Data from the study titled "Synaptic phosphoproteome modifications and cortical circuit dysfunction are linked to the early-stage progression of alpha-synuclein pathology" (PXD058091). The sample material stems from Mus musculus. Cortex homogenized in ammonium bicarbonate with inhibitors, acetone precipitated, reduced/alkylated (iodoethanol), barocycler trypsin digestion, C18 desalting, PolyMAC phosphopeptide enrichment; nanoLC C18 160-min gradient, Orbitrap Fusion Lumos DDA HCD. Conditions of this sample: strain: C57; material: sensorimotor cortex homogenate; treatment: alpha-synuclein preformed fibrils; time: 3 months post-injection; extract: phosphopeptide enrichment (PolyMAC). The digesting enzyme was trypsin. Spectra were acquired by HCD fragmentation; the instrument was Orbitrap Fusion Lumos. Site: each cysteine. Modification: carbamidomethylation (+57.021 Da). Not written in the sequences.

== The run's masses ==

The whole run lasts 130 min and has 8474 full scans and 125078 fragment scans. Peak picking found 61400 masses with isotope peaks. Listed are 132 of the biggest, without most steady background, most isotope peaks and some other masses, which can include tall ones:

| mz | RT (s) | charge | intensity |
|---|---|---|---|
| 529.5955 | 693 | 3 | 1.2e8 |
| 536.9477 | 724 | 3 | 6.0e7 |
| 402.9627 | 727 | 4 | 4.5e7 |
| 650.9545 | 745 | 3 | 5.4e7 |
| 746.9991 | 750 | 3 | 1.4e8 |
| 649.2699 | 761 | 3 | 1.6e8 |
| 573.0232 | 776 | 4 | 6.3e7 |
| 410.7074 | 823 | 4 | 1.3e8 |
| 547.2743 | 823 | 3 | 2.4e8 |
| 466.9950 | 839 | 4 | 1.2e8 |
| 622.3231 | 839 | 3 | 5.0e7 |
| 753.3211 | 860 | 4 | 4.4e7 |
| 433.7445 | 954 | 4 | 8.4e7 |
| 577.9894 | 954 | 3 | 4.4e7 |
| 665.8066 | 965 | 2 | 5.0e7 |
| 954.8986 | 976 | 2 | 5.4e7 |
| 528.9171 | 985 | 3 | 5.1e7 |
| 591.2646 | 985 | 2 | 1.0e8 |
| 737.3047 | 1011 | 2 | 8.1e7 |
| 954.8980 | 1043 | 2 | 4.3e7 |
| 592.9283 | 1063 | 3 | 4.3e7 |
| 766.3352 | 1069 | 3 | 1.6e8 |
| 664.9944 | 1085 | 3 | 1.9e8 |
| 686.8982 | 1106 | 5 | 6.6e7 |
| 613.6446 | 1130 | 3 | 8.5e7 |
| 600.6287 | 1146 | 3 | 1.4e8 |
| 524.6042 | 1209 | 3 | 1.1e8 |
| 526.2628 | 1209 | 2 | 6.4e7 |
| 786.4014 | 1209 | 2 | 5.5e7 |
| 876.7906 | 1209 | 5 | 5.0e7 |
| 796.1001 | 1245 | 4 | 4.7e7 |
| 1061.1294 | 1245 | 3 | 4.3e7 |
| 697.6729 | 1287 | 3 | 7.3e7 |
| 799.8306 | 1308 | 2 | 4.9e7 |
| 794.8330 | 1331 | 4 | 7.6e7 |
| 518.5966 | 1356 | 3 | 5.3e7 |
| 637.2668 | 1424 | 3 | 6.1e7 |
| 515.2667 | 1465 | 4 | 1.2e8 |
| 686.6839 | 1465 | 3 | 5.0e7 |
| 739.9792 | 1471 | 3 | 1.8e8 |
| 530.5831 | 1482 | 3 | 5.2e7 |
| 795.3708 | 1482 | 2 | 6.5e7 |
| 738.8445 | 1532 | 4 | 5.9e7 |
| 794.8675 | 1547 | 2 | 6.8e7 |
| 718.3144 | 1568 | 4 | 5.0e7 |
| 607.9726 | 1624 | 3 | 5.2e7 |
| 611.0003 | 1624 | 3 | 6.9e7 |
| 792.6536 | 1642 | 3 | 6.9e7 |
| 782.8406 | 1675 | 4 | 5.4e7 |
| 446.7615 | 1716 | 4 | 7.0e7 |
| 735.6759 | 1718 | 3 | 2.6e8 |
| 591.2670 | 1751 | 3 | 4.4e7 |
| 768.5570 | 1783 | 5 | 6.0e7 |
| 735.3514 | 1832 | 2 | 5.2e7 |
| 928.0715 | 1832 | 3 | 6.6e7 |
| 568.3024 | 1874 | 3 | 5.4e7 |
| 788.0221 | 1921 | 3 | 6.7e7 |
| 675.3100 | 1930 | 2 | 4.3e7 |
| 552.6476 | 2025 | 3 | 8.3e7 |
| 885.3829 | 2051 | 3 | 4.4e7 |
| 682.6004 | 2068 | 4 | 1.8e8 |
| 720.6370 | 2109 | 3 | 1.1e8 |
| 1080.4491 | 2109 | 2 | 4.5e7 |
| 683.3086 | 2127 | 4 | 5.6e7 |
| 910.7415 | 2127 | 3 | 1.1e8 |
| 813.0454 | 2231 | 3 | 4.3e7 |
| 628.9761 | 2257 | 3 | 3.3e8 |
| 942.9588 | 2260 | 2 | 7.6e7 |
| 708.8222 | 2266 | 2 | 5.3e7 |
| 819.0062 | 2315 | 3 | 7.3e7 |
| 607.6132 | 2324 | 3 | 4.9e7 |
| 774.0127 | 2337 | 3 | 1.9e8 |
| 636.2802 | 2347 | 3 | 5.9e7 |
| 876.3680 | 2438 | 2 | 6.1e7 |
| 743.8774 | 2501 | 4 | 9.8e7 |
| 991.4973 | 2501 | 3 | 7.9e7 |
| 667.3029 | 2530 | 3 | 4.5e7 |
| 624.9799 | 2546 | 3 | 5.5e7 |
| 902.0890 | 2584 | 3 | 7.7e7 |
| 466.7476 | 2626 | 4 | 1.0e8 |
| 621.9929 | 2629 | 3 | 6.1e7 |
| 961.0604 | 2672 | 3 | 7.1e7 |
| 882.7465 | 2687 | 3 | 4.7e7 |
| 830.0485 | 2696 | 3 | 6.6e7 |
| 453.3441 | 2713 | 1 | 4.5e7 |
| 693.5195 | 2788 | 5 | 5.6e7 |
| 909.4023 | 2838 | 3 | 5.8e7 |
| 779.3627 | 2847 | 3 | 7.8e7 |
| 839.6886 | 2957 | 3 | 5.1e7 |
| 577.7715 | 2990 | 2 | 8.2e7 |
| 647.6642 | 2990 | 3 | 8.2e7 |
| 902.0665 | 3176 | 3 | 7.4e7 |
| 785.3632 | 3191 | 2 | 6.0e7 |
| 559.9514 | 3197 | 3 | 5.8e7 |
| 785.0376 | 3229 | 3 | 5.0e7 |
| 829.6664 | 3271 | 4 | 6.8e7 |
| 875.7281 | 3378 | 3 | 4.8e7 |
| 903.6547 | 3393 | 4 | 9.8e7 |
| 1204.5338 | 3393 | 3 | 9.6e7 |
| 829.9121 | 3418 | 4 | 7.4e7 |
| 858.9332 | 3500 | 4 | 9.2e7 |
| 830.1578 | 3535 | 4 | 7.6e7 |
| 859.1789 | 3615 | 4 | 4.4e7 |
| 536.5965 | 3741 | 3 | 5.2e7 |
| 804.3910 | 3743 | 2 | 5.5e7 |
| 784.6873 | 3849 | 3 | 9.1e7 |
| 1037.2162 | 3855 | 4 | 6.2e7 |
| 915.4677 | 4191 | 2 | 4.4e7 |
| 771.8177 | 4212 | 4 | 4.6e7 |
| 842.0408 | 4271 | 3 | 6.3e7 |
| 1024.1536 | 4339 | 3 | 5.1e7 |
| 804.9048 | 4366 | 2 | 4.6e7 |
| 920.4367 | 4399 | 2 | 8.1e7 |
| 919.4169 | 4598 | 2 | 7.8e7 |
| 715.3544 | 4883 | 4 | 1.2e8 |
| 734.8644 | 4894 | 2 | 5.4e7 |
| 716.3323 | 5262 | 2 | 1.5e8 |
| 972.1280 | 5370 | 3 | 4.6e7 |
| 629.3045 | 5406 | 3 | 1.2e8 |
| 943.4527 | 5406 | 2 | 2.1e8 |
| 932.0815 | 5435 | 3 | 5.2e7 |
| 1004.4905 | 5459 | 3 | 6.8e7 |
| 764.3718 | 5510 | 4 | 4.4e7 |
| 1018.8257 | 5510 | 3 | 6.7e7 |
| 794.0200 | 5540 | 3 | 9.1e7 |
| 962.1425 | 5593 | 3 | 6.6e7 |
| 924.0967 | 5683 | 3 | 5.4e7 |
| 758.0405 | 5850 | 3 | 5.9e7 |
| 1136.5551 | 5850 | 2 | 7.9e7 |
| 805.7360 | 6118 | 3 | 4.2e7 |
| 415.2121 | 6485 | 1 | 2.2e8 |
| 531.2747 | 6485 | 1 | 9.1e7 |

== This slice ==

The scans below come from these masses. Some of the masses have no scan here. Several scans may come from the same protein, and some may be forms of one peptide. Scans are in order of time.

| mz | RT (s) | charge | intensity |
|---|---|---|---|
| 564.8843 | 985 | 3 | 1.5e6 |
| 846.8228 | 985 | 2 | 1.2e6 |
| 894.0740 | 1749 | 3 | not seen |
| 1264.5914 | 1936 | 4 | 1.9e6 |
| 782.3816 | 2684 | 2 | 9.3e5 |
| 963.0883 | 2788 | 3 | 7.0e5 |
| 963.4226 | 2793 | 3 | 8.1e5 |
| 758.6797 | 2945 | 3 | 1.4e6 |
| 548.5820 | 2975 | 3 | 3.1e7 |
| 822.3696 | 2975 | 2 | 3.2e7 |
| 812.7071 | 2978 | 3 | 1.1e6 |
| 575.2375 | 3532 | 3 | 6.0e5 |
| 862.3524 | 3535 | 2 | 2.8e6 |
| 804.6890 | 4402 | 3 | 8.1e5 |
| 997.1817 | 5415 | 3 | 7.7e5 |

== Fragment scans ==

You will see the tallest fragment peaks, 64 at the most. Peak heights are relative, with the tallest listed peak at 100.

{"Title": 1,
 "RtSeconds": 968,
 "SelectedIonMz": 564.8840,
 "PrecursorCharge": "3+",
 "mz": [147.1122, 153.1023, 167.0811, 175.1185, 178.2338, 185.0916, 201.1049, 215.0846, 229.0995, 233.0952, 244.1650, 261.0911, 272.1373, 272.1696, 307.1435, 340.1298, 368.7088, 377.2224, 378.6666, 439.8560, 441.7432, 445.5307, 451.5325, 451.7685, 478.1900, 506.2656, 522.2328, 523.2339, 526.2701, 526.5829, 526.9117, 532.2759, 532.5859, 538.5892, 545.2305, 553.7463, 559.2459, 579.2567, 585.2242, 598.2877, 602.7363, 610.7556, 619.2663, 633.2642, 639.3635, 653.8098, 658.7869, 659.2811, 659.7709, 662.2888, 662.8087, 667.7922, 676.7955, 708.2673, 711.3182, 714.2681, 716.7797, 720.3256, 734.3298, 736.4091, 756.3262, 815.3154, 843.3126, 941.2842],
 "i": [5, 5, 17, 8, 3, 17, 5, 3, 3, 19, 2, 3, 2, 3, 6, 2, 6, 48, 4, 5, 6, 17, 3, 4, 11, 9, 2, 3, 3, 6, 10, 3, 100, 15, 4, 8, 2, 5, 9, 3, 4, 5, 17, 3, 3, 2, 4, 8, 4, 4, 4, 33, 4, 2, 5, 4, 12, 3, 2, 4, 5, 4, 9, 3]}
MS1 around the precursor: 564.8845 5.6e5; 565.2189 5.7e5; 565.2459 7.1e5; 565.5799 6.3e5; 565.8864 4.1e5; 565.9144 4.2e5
Suggested sequence: EMPMCRQT(ph)GNTCK, probability 98%
Source protein: Synaptophysin (Syp, Q62277)
Fragment matches:
147.1122 y1+
307.1435 y2+
522.2328 y4+
579.2567 y5+
602.7363 y9++
716.7797 y11++
478.1900 y11+++
261.0911 b2+
662.2888 y6-H3PO4+
553.7463 y9-H3PO4++
619.2663 y10-H3PO4++
667.7922 y11-H3PO4++
708.2673 y11-NH3++
340.1298 b3-H2O+
233.0952 a2+
545.2305 PMCR internal

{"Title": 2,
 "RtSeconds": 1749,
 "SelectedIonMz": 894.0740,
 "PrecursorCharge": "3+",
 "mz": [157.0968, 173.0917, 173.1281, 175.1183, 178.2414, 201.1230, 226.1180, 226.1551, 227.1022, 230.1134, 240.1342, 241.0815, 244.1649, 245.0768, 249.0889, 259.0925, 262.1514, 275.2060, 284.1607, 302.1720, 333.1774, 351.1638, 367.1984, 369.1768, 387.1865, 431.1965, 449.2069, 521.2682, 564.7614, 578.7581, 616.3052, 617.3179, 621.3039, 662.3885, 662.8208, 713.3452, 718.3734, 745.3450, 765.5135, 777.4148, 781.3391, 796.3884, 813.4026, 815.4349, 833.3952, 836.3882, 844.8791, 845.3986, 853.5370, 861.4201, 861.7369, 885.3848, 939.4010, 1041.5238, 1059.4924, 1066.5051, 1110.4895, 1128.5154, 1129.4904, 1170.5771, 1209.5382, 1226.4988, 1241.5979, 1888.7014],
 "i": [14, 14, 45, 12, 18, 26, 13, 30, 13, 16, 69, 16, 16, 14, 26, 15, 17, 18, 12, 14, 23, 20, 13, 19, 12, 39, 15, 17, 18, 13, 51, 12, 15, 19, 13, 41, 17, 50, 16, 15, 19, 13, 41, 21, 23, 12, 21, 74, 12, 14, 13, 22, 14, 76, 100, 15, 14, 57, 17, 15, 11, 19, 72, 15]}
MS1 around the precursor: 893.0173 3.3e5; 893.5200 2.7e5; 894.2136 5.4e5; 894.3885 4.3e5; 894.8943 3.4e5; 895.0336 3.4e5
Suggested sequence: S(ph)PLKESCDSSPGLAEPEAKPQESR at M+1, probability 60%; SPLKESCDSS(ph)PGLAEPEAKPQESR at M+1, probability 15%; SPLKES(ph)CDSSPGLAEPEAKPQESR at M+1, probability 5%; SPLKESCDS(ph)SPGLAEPEAKPQESR at M+1, probability 5%
Positional isomers that this scan does not fully resolve.
Source protein: Transforming acidic coiled-coil-containing protein 1 (Tacc1, Q6Y685)
Fragment matches for the leading candidate:
175.1183 y1+
262.1514 y2+
616.3052 y5+
815.4349 y7+
1041.5238 y9+
521.2682 y9++
1170.5771 y10+
1241.5979 y11+
621.3039 y11++
1209.5382 b22++
833.3952 y16-NH3++

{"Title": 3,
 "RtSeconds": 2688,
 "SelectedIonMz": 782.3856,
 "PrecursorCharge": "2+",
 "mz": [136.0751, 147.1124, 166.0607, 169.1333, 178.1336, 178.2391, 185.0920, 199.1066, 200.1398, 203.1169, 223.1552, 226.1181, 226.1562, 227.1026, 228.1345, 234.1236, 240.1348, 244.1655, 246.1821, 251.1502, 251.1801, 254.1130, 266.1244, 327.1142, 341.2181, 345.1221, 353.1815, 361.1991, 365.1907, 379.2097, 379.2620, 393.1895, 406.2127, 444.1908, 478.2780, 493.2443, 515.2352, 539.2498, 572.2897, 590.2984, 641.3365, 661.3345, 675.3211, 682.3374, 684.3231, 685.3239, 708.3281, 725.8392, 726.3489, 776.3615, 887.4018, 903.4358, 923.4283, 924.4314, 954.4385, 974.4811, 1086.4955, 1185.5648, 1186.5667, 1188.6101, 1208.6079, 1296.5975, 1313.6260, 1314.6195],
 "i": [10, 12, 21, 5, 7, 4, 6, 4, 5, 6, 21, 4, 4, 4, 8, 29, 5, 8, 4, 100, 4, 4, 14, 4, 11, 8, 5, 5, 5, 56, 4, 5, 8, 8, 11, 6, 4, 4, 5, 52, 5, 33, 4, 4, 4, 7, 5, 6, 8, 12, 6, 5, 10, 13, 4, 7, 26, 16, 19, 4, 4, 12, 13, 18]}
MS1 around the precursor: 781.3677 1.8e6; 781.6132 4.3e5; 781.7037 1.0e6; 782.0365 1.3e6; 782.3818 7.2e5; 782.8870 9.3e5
Suggested sequence: LHQVYFDAPSCVK, probability 99%
Source protein: Synaptophysin (Syp, Q62277)
Fragment matches:
147.1124 y1+
246.1821 y2+
406.2127 y3+
493.2443 y4+
590.2984 y5+
661.3345 y6+
776.3615 y7+
923.4283 y8+
1086.4955 y9+
1185.5648 y10+
1313.6260 y11+
725.8392 y12++
251.1502 b2+
379.2097 b3+
478.2780 b4+
641.3365 b5+
903.4358 b7+
974.4811 b8+
572.2897 y5-H2O+
1296.5975 y11-NH3+
361.1991 b3-H2O+
223.1552 a2+
185.0920 PS internal
200.1398 QV-CO internal
228.1345 QV internal
266.1244 HQ internal
327.1142 PSC-H2O internal
345.1221 PSC internal
365.1907 HQV internal
444.1908 PSCV internal
136.0751 immonium Y
1186.5667 y10+ iso1
1314.6195 y11+ iso1

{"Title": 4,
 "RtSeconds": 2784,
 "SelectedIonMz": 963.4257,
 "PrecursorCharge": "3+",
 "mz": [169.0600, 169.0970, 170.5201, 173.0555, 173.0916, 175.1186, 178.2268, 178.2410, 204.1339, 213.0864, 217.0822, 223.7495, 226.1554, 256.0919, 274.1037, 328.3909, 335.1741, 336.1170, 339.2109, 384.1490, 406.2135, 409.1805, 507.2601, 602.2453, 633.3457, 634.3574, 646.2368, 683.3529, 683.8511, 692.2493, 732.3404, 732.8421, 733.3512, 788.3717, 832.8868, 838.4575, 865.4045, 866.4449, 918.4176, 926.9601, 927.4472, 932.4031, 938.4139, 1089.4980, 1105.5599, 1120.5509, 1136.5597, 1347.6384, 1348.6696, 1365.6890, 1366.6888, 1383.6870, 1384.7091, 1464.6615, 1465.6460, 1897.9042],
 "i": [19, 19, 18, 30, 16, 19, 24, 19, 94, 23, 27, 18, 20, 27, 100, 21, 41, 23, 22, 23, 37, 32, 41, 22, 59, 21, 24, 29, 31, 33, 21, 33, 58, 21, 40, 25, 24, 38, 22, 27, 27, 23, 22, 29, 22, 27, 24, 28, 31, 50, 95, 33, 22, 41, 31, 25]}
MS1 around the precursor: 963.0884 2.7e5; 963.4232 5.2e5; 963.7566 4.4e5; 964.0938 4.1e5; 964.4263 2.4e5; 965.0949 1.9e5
Suggested sequence: SGETNGYLDGTQAEPAAGPRT(ph)PETAMGK at M+2, probability 90%
Source protein: Neutral amino acid transporter A (Slc1a4, O35874)
Fragment matches:
204.1339 y2+
335.1741 y3+
406.2135 y4+
507.2601 y5+
733.3512 y7+
732.3404 y14++
1089.4980 y21++
274.1037 b3+
1365.6890 y14-H3PO4+
683.3529 y14-H3PO4++
938.4139 y18-NH3++
256.0919 b3-H2O+
692.2493 b7-NH3+
683.8511 y14-H3PO4++ iso1
732.8421 y14++ iso1
1366.6888 y14-H3PO4+ iso1

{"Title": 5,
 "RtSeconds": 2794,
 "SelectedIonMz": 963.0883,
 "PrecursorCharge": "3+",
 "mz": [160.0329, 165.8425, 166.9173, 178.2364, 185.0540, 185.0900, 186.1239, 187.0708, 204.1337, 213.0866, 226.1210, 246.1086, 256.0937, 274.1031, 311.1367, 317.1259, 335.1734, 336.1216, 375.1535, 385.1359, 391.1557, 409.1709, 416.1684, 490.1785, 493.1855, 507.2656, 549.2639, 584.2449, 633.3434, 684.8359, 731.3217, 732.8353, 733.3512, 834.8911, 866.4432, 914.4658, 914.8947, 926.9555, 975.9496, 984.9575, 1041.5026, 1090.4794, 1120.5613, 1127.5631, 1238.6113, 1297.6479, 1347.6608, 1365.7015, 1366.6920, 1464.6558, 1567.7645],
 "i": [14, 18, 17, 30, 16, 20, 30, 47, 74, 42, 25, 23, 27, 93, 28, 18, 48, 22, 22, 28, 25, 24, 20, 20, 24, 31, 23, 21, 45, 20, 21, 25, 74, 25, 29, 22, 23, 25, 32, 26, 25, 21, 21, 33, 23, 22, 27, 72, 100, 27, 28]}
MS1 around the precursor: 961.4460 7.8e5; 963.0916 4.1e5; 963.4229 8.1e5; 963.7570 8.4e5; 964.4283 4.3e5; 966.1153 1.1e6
Suggested sequence: SGETNGYLDGTQAEPAAGPRT(ph)PETAMGK at M+1, probability 70%; SGETN(deam)GY(ph)LDGTQAEPAAGPRTPETAMGK, probability 20%
Source protein: Neutral amino acid transporter A (Slc1a4, O35874)
Fragment matches for the leading candidate:
204.1337 y2+
335.1734 y3+
507.2656 y5+
733.3512 y7+
274.1031 b3+
375.1535 b4+
186.1239 y2-H2O+
1365.7015 y14-H3PO4+
256.0937 b3-H2O+
246.1086 a3+

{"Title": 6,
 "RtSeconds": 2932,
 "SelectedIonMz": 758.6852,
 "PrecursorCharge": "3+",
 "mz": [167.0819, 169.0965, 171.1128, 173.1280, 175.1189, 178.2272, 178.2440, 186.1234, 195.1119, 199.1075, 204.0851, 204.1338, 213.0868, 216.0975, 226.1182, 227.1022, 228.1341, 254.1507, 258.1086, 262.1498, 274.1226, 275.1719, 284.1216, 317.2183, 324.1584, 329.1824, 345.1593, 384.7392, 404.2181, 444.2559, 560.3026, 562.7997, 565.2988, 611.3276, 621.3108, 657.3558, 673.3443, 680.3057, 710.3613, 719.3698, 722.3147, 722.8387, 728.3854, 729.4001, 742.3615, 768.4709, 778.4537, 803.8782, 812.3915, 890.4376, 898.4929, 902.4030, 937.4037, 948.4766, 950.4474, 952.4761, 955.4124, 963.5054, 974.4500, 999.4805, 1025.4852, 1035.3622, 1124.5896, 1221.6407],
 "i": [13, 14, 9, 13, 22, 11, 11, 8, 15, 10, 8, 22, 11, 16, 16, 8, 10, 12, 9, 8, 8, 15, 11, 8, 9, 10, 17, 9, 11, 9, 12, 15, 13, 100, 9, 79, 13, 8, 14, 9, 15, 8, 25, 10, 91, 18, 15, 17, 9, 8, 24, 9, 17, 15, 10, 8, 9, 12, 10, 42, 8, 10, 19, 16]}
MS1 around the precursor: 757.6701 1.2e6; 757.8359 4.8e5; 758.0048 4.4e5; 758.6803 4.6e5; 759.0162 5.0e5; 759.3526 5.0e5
Suggested sequence: SQGGGDSVS(ph)PTPPEGLAPGVEAGK, probability 70%; SQGGGDS(ph)VSPTPPEGLAPGVEAGK, probability 15%
Positional isomers that this scan does not fully resolve.
Source protein: Active breakpoint cluster region-related protein (Abr, Q5SSL4)
Fragment matches for the leading candidate:
204.1338 y2+
275.1719 y3+
404.2181 y4+
560.3026 y6+
657.3558 y7+
329.1824 y7++
728.3854 y8+
898.4929 y10+
1124.5896 y12+
562.7997 y12++
1221.6407 y13+
611.3276 y13++
216.0975 b2+
186.1234 y2-H2O+
952.4761 y21-H3PO4++
955.4124 b11-H3PO4+
1035.3622 b11-H2O+
226.1182 APG internal
254.1507 PGV internal
258.1086 EAG internal
284.1216 PEG internal
565.2988 PPEGLA internal

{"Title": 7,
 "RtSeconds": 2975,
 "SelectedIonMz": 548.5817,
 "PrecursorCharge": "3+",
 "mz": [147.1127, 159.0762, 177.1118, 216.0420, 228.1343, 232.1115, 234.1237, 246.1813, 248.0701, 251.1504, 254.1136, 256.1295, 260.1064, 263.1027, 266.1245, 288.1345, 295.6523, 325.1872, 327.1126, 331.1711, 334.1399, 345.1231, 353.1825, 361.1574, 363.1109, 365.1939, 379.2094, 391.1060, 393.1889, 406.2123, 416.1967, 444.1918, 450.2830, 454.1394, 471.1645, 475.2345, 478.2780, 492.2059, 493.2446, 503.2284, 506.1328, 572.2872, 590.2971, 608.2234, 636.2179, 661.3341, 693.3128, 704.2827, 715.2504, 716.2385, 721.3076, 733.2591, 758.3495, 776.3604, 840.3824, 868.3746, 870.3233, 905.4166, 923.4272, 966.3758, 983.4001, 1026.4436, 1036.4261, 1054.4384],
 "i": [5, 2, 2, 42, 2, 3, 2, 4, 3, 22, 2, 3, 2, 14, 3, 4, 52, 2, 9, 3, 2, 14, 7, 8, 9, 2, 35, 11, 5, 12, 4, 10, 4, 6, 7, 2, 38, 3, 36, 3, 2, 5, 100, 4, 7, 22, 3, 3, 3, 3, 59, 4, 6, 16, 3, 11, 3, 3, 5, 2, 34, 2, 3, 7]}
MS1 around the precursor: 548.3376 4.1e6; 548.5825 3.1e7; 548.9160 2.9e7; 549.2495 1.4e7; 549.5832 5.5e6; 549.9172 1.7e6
Against scan 3, the neutral mass is about 79.97 Da heavier. Recurring here: scan 3's y1+, y2+, y3+, y4+, y5+, y6+, y7+ and y8+. Shifted by that mass: scan 3's b5+ to 721.3076, b7+ to 983.4001, b8+ to 1054.4384.
Suggested sequence: LHQVY(ph)FDAPSCVK, probability 99%
Source protein: Synaptophysin (Syp, Q62277)
Fragment matches:
147.1127 y1+
246.1813 y2+
406.2123 y3+
493.2446 y4+
590.2971 y5+
295.6523 y5++
661.3341 y6+
331.1711 y6++
776.3604 y7+
923.4272 y8+
251.1504 b2+
379.2094 b3+
478.2780 b4+
721.3076 b5+
361.1574 b5++
868.3746 b6+
983.4001 b7+
492.2059 b7++
1054.4384 b8+
475.2345 y4-H2O+
572.2872 y5-H2O+
758.3495 y7-H2O+
905.4166 y8-H2O+
704.2827 b5-NH3+
966.3758 b7-NH3+
1036.4261 b8-H2O+
450.2830 a4+
693.3128 a5+
840.3824 a6+
1026.4436 a8+
228.1343 QV internal
232.1115 CV-CO internal
248.0701 SC internal
256.1295 APS internal
260.1064 CV internal
263.1027 FD internal
266.1245 HQ internal
327.1126 PSC-H2O internal
334.1399 FDA internal
345.1231 PSC internal
363.1109 Y(ph)F-CO internal
365.1939 HQV internal
391.1060 Y(ph)F internal
444.1918 PSCV internal
471.1645 QVY(ph) internal
506.1328 Y(ph)FD internal
608.2234 HQVY(ph) internal
216.0420 immonium Y(ph)

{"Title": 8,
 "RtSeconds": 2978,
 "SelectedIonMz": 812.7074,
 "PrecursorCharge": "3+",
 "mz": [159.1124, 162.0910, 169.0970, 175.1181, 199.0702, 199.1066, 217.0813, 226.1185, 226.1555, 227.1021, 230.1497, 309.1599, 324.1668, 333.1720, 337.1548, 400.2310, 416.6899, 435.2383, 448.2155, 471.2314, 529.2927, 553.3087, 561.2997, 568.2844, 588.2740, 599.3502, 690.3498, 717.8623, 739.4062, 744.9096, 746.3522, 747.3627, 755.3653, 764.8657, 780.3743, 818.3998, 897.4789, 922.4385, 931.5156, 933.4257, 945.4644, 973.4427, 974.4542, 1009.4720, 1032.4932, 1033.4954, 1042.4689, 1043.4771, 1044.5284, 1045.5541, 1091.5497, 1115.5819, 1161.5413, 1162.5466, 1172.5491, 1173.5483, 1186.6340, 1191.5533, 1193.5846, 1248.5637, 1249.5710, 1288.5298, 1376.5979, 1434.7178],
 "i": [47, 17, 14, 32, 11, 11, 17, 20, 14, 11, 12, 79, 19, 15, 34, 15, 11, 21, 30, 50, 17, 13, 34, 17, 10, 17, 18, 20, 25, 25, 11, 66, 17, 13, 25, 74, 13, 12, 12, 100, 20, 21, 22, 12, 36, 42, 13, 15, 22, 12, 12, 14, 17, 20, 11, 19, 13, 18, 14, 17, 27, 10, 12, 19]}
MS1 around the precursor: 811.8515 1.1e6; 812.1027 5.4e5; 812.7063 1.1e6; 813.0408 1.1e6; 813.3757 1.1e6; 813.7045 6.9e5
Suggested sequence: SARSS(ph)PPPLSGASEVDAGELGSER, probability 70%; SARS(ph)SPPPLSGASEVDAGELGSER, probability 15%; S(ph)ARSSPPPLSGASEVDAGELGSER, probability 15%
Positional isomers that this scan does not fully resolve.
Source protein: Protein C-mannosyl-transferase DPY19L1 (Dpy19l1, A6X919)
Fragment matches for the leading candidate:
175.1181 y1+
448.2155 y4+
561.2997 y5+
690.3498 y6+
747.3627 y7+
818.3998 y8+
933.4257 y9+
1032.4932 y10+
1161.5413 y11+
1248.5637 y12+
973.4427 b9+
471.2314 b5-H3PO4+
568.2844 b6-H3PO4+
333.1720 b7-H3PO4++
1042.4689 b10-H2O+
199.0702 SE-H2O internal
217.0813 SE internal
974.4542 b9+ iso1
1033.4954 y10+ iso1
1043.4771 b10-H2O+ iso1
1162.5466 y11+ iso1
1249.5710 y12+ iso1

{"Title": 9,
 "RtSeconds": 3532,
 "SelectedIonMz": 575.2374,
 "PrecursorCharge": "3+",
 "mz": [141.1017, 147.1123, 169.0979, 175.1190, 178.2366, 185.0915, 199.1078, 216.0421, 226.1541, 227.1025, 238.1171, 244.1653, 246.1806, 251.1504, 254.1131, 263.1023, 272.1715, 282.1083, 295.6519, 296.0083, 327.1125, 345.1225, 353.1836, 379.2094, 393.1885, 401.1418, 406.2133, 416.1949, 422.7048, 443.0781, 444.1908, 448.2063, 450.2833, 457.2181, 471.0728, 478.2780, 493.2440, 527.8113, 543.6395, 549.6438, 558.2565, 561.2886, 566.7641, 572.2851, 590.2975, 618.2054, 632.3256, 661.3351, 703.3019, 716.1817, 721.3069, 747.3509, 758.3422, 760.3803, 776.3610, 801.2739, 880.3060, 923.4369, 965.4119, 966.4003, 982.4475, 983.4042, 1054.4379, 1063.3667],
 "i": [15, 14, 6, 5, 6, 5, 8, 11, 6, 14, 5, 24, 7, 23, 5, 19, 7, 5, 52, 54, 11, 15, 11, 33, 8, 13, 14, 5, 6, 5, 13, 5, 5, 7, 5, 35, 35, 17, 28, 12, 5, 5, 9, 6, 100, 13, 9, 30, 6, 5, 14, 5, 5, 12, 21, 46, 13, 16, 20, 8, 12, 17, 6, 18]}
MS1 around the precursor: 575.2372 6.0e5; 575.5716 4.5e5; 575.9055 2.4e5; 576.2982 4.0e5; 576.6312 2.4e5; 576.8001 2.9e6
Against scan 7, the neutral mass is about 79.97 Da heavier. Shared peaks include scan 7's b3+, b4+, b5+, b7+, b8+, y1+, y2+ and y3+.
Suggested sequence: LHQVY(ph)FDAPS(ph)CVK, probability 99%
Source protein: Synaptophysin (Syp, Q62277)
Fragment matches:
147.1123 y1+
246.1806 y2+
406.2133 y3+
251.1504 b2+
379.2094 b3+
478.2780 b4+
721.3069 b5+
983.4042 b7+
1054.4379 b8+
238.1171 y4-H3PO4++
572.2851 y5-H3PO4+
758.3422 y7-H3PO4+
703.3019 b5-H2O+
450.2833 a4+
216.0421 immonium Y(ph)

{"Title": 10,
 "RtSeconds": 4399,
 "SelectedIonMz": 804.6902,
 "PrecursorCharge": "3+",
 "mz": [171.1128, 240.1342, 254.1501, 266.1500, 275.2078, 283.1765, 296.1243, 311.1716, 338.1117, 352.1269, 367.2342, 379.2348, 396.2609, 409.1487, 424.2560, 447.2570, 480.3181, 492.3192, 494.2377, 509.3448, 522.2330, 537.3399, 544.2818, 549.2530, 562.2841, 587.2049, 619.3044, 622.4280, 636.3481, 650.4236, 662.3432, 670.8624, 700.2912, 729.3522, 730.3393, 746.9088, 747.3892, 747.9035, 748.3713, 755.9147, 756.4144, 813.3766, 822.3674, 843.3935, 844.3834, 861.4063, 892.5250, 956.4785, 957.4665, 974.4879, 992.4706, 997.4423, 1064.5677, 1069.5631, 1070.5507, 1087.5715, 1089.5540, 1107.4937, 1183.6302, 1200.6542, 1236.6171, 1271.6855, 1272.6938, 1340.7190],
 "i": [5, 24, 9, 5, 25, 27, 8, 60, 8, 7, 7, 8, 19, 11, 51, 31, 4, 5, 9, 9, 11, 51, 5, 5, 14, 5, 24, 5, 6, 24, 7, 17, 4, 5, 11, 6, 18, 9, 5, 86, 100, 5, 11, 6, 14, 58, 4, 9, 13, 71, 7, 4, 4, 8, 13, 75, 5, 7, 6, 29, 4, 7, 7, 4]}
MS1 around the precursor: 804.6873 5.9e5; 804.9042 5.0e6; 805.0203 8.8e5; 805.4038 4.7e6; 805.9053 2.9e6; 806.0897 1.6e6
Suggested sequence: APVS(ph)VACGGESPLDGICLSEADK, probability 45%; APVSVACGGES(ph)PLDGICLSEADK, probability 45%
Positional isomers that this scan does not fully resolve.
Source protein: Transforming acidic coiled-coil-containing protein 1 (Tacc1, Q6Y685)
Fragment matches for the leading candidate:
549.2530 y5+
662.3432 y6+
822.3674 y7+
992.4706 y9+
1107.4937 y10+
997.4423 b11-H3PO4+

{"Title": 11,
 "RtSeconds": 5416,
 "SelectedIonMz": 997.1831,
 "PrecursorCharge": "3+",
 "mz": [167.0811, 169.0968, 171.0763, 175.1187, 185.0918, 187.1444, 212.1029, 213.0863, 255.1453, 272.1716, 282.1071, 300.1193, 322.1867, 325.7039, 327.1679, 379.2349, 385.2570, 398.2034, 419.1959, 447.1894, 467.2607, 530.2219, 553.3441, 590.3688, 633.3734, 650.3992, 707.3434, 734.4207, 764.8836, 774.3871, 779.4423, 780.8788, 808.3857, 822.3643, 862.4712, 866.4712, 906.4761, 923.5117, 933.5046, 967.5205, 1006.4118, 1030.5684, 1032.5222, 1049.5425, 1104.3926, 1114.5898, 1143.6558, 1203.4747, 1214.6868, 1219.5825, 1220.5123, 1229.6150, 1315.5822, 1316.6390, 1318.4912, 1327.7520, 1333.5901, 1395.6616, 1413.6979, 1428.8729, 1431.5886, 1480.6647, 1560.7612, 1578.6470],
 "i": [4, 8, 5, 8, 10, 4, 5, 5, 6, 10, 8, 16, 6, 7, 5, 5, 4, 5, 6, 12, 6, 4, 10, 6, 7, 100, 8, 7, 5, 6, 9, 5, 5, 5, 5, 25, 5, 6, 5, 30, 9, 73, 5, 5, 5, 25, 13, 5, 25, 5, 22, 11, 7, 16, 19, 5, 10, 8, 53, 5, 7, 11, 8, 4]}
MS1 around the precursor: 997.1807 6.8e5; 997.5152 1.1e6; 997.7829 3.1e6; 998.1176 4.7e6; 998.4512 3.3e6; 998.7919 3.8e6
Suggested sequence: QTVNRGPGLGS(ph)TQGQTIALPAQGLIEFR, probability 55%; QTVNRGPGLGSTQGQT(ph)IALPAQGLIEFR, probability 20%; QTVNRGPGLGST(ph)QGQTIALPAQGLIEFR, probability 20%
Positional isomers that this scan does not fully resolve.
Source protein: Transcriptional activator protein Pur-alpha (Pura, P42669)
Fragment matches for the leading candidate:
175.1187 y1+
322.1867 y2+
734.4207 y6+
862.4712 y7+
933.5046 y8+
467.2607 y8++
1030.5684 y9+
1143.6558 y10+
1214.6868 y11+
1327.7520 y12+
923.5117 b9+
212.1029 b2-H2O+
213.0863 b2-NH3+
906.4761 b9-NH3+
1049.5425 b11-H3PO4+

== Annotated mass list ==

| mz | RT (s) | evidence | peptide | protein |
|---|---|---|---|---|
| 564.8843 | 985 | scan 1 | EMPMCRQT(ph)GNTCK | Syp |
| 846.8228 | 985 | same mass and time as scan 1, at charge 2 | EMPMCRQT(ph)GNTCK | Syp |
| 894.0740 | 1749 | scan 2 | S(ph)PLKESCDSSPGLAEPEAKPQESR at M+1 (site uncertain) | Tacc1 |
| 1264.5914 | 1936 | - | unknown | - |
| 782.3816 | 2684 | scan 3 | LHQVYFDAPSCVK | Syp |
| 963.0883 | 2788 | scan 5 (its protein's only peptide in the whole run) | SGETNGYLDGTQAEPAAGPRT(ph)PETAMGK at M+1 (modification uncertain) | Slc1a4 (rests on one peptide) |
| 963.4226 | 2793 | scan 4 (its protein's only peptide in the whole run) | SGETNGYLDGTQAEPAAGPRT(ph)PETAMGK at M+2 | Slc1a4 (rests on one peptide) |
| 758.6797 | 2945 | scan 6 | SQGGGDSVS(ph)PTPPEGLAPGVEAGK (site uncertain) | Abr |
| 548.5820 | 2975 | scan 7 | LHQVY(ph)FDAPSCVK | Syp |
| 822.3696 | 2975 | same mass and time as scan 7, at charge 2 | LHQVY(ph)FDAPSCVK | Syp |
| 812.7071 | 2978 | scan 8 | SARSS(ph)PPPLSGASEVDAGELGSER (site uncertain) | Dpy19l1 |
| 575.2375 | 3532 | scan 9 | LHQVY(ph)FDAPS(ph)CVK | Syp |
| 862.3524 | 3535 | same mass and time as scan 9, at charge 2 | LHQVY(ph)FDAPS(ph)CVK | Syp |
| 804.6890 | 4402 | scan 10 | APVS(ph)VACGGESPLDGICLSEADK (site uncertain) | Tacc1 |
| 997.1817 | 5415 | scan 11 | QTVNRGPGLGS(ph)TQGQTIALPAQGLIEFR (site uncertain) | Pura |

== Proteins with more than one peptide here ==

- Scans 1, 3, 7 and 9: 2 peptides of Synaptophysin (Syp, Q62277). These scans cover residues 77-89 and 180-192 of its 314 residues.
- Scans 2 and 10: 2 peptides of Transforming acidic coiled-coil-containing protein 1 (Tacc1, Q6Y685). These scans cover residues 73-96 and 550-572 of its 774 residues.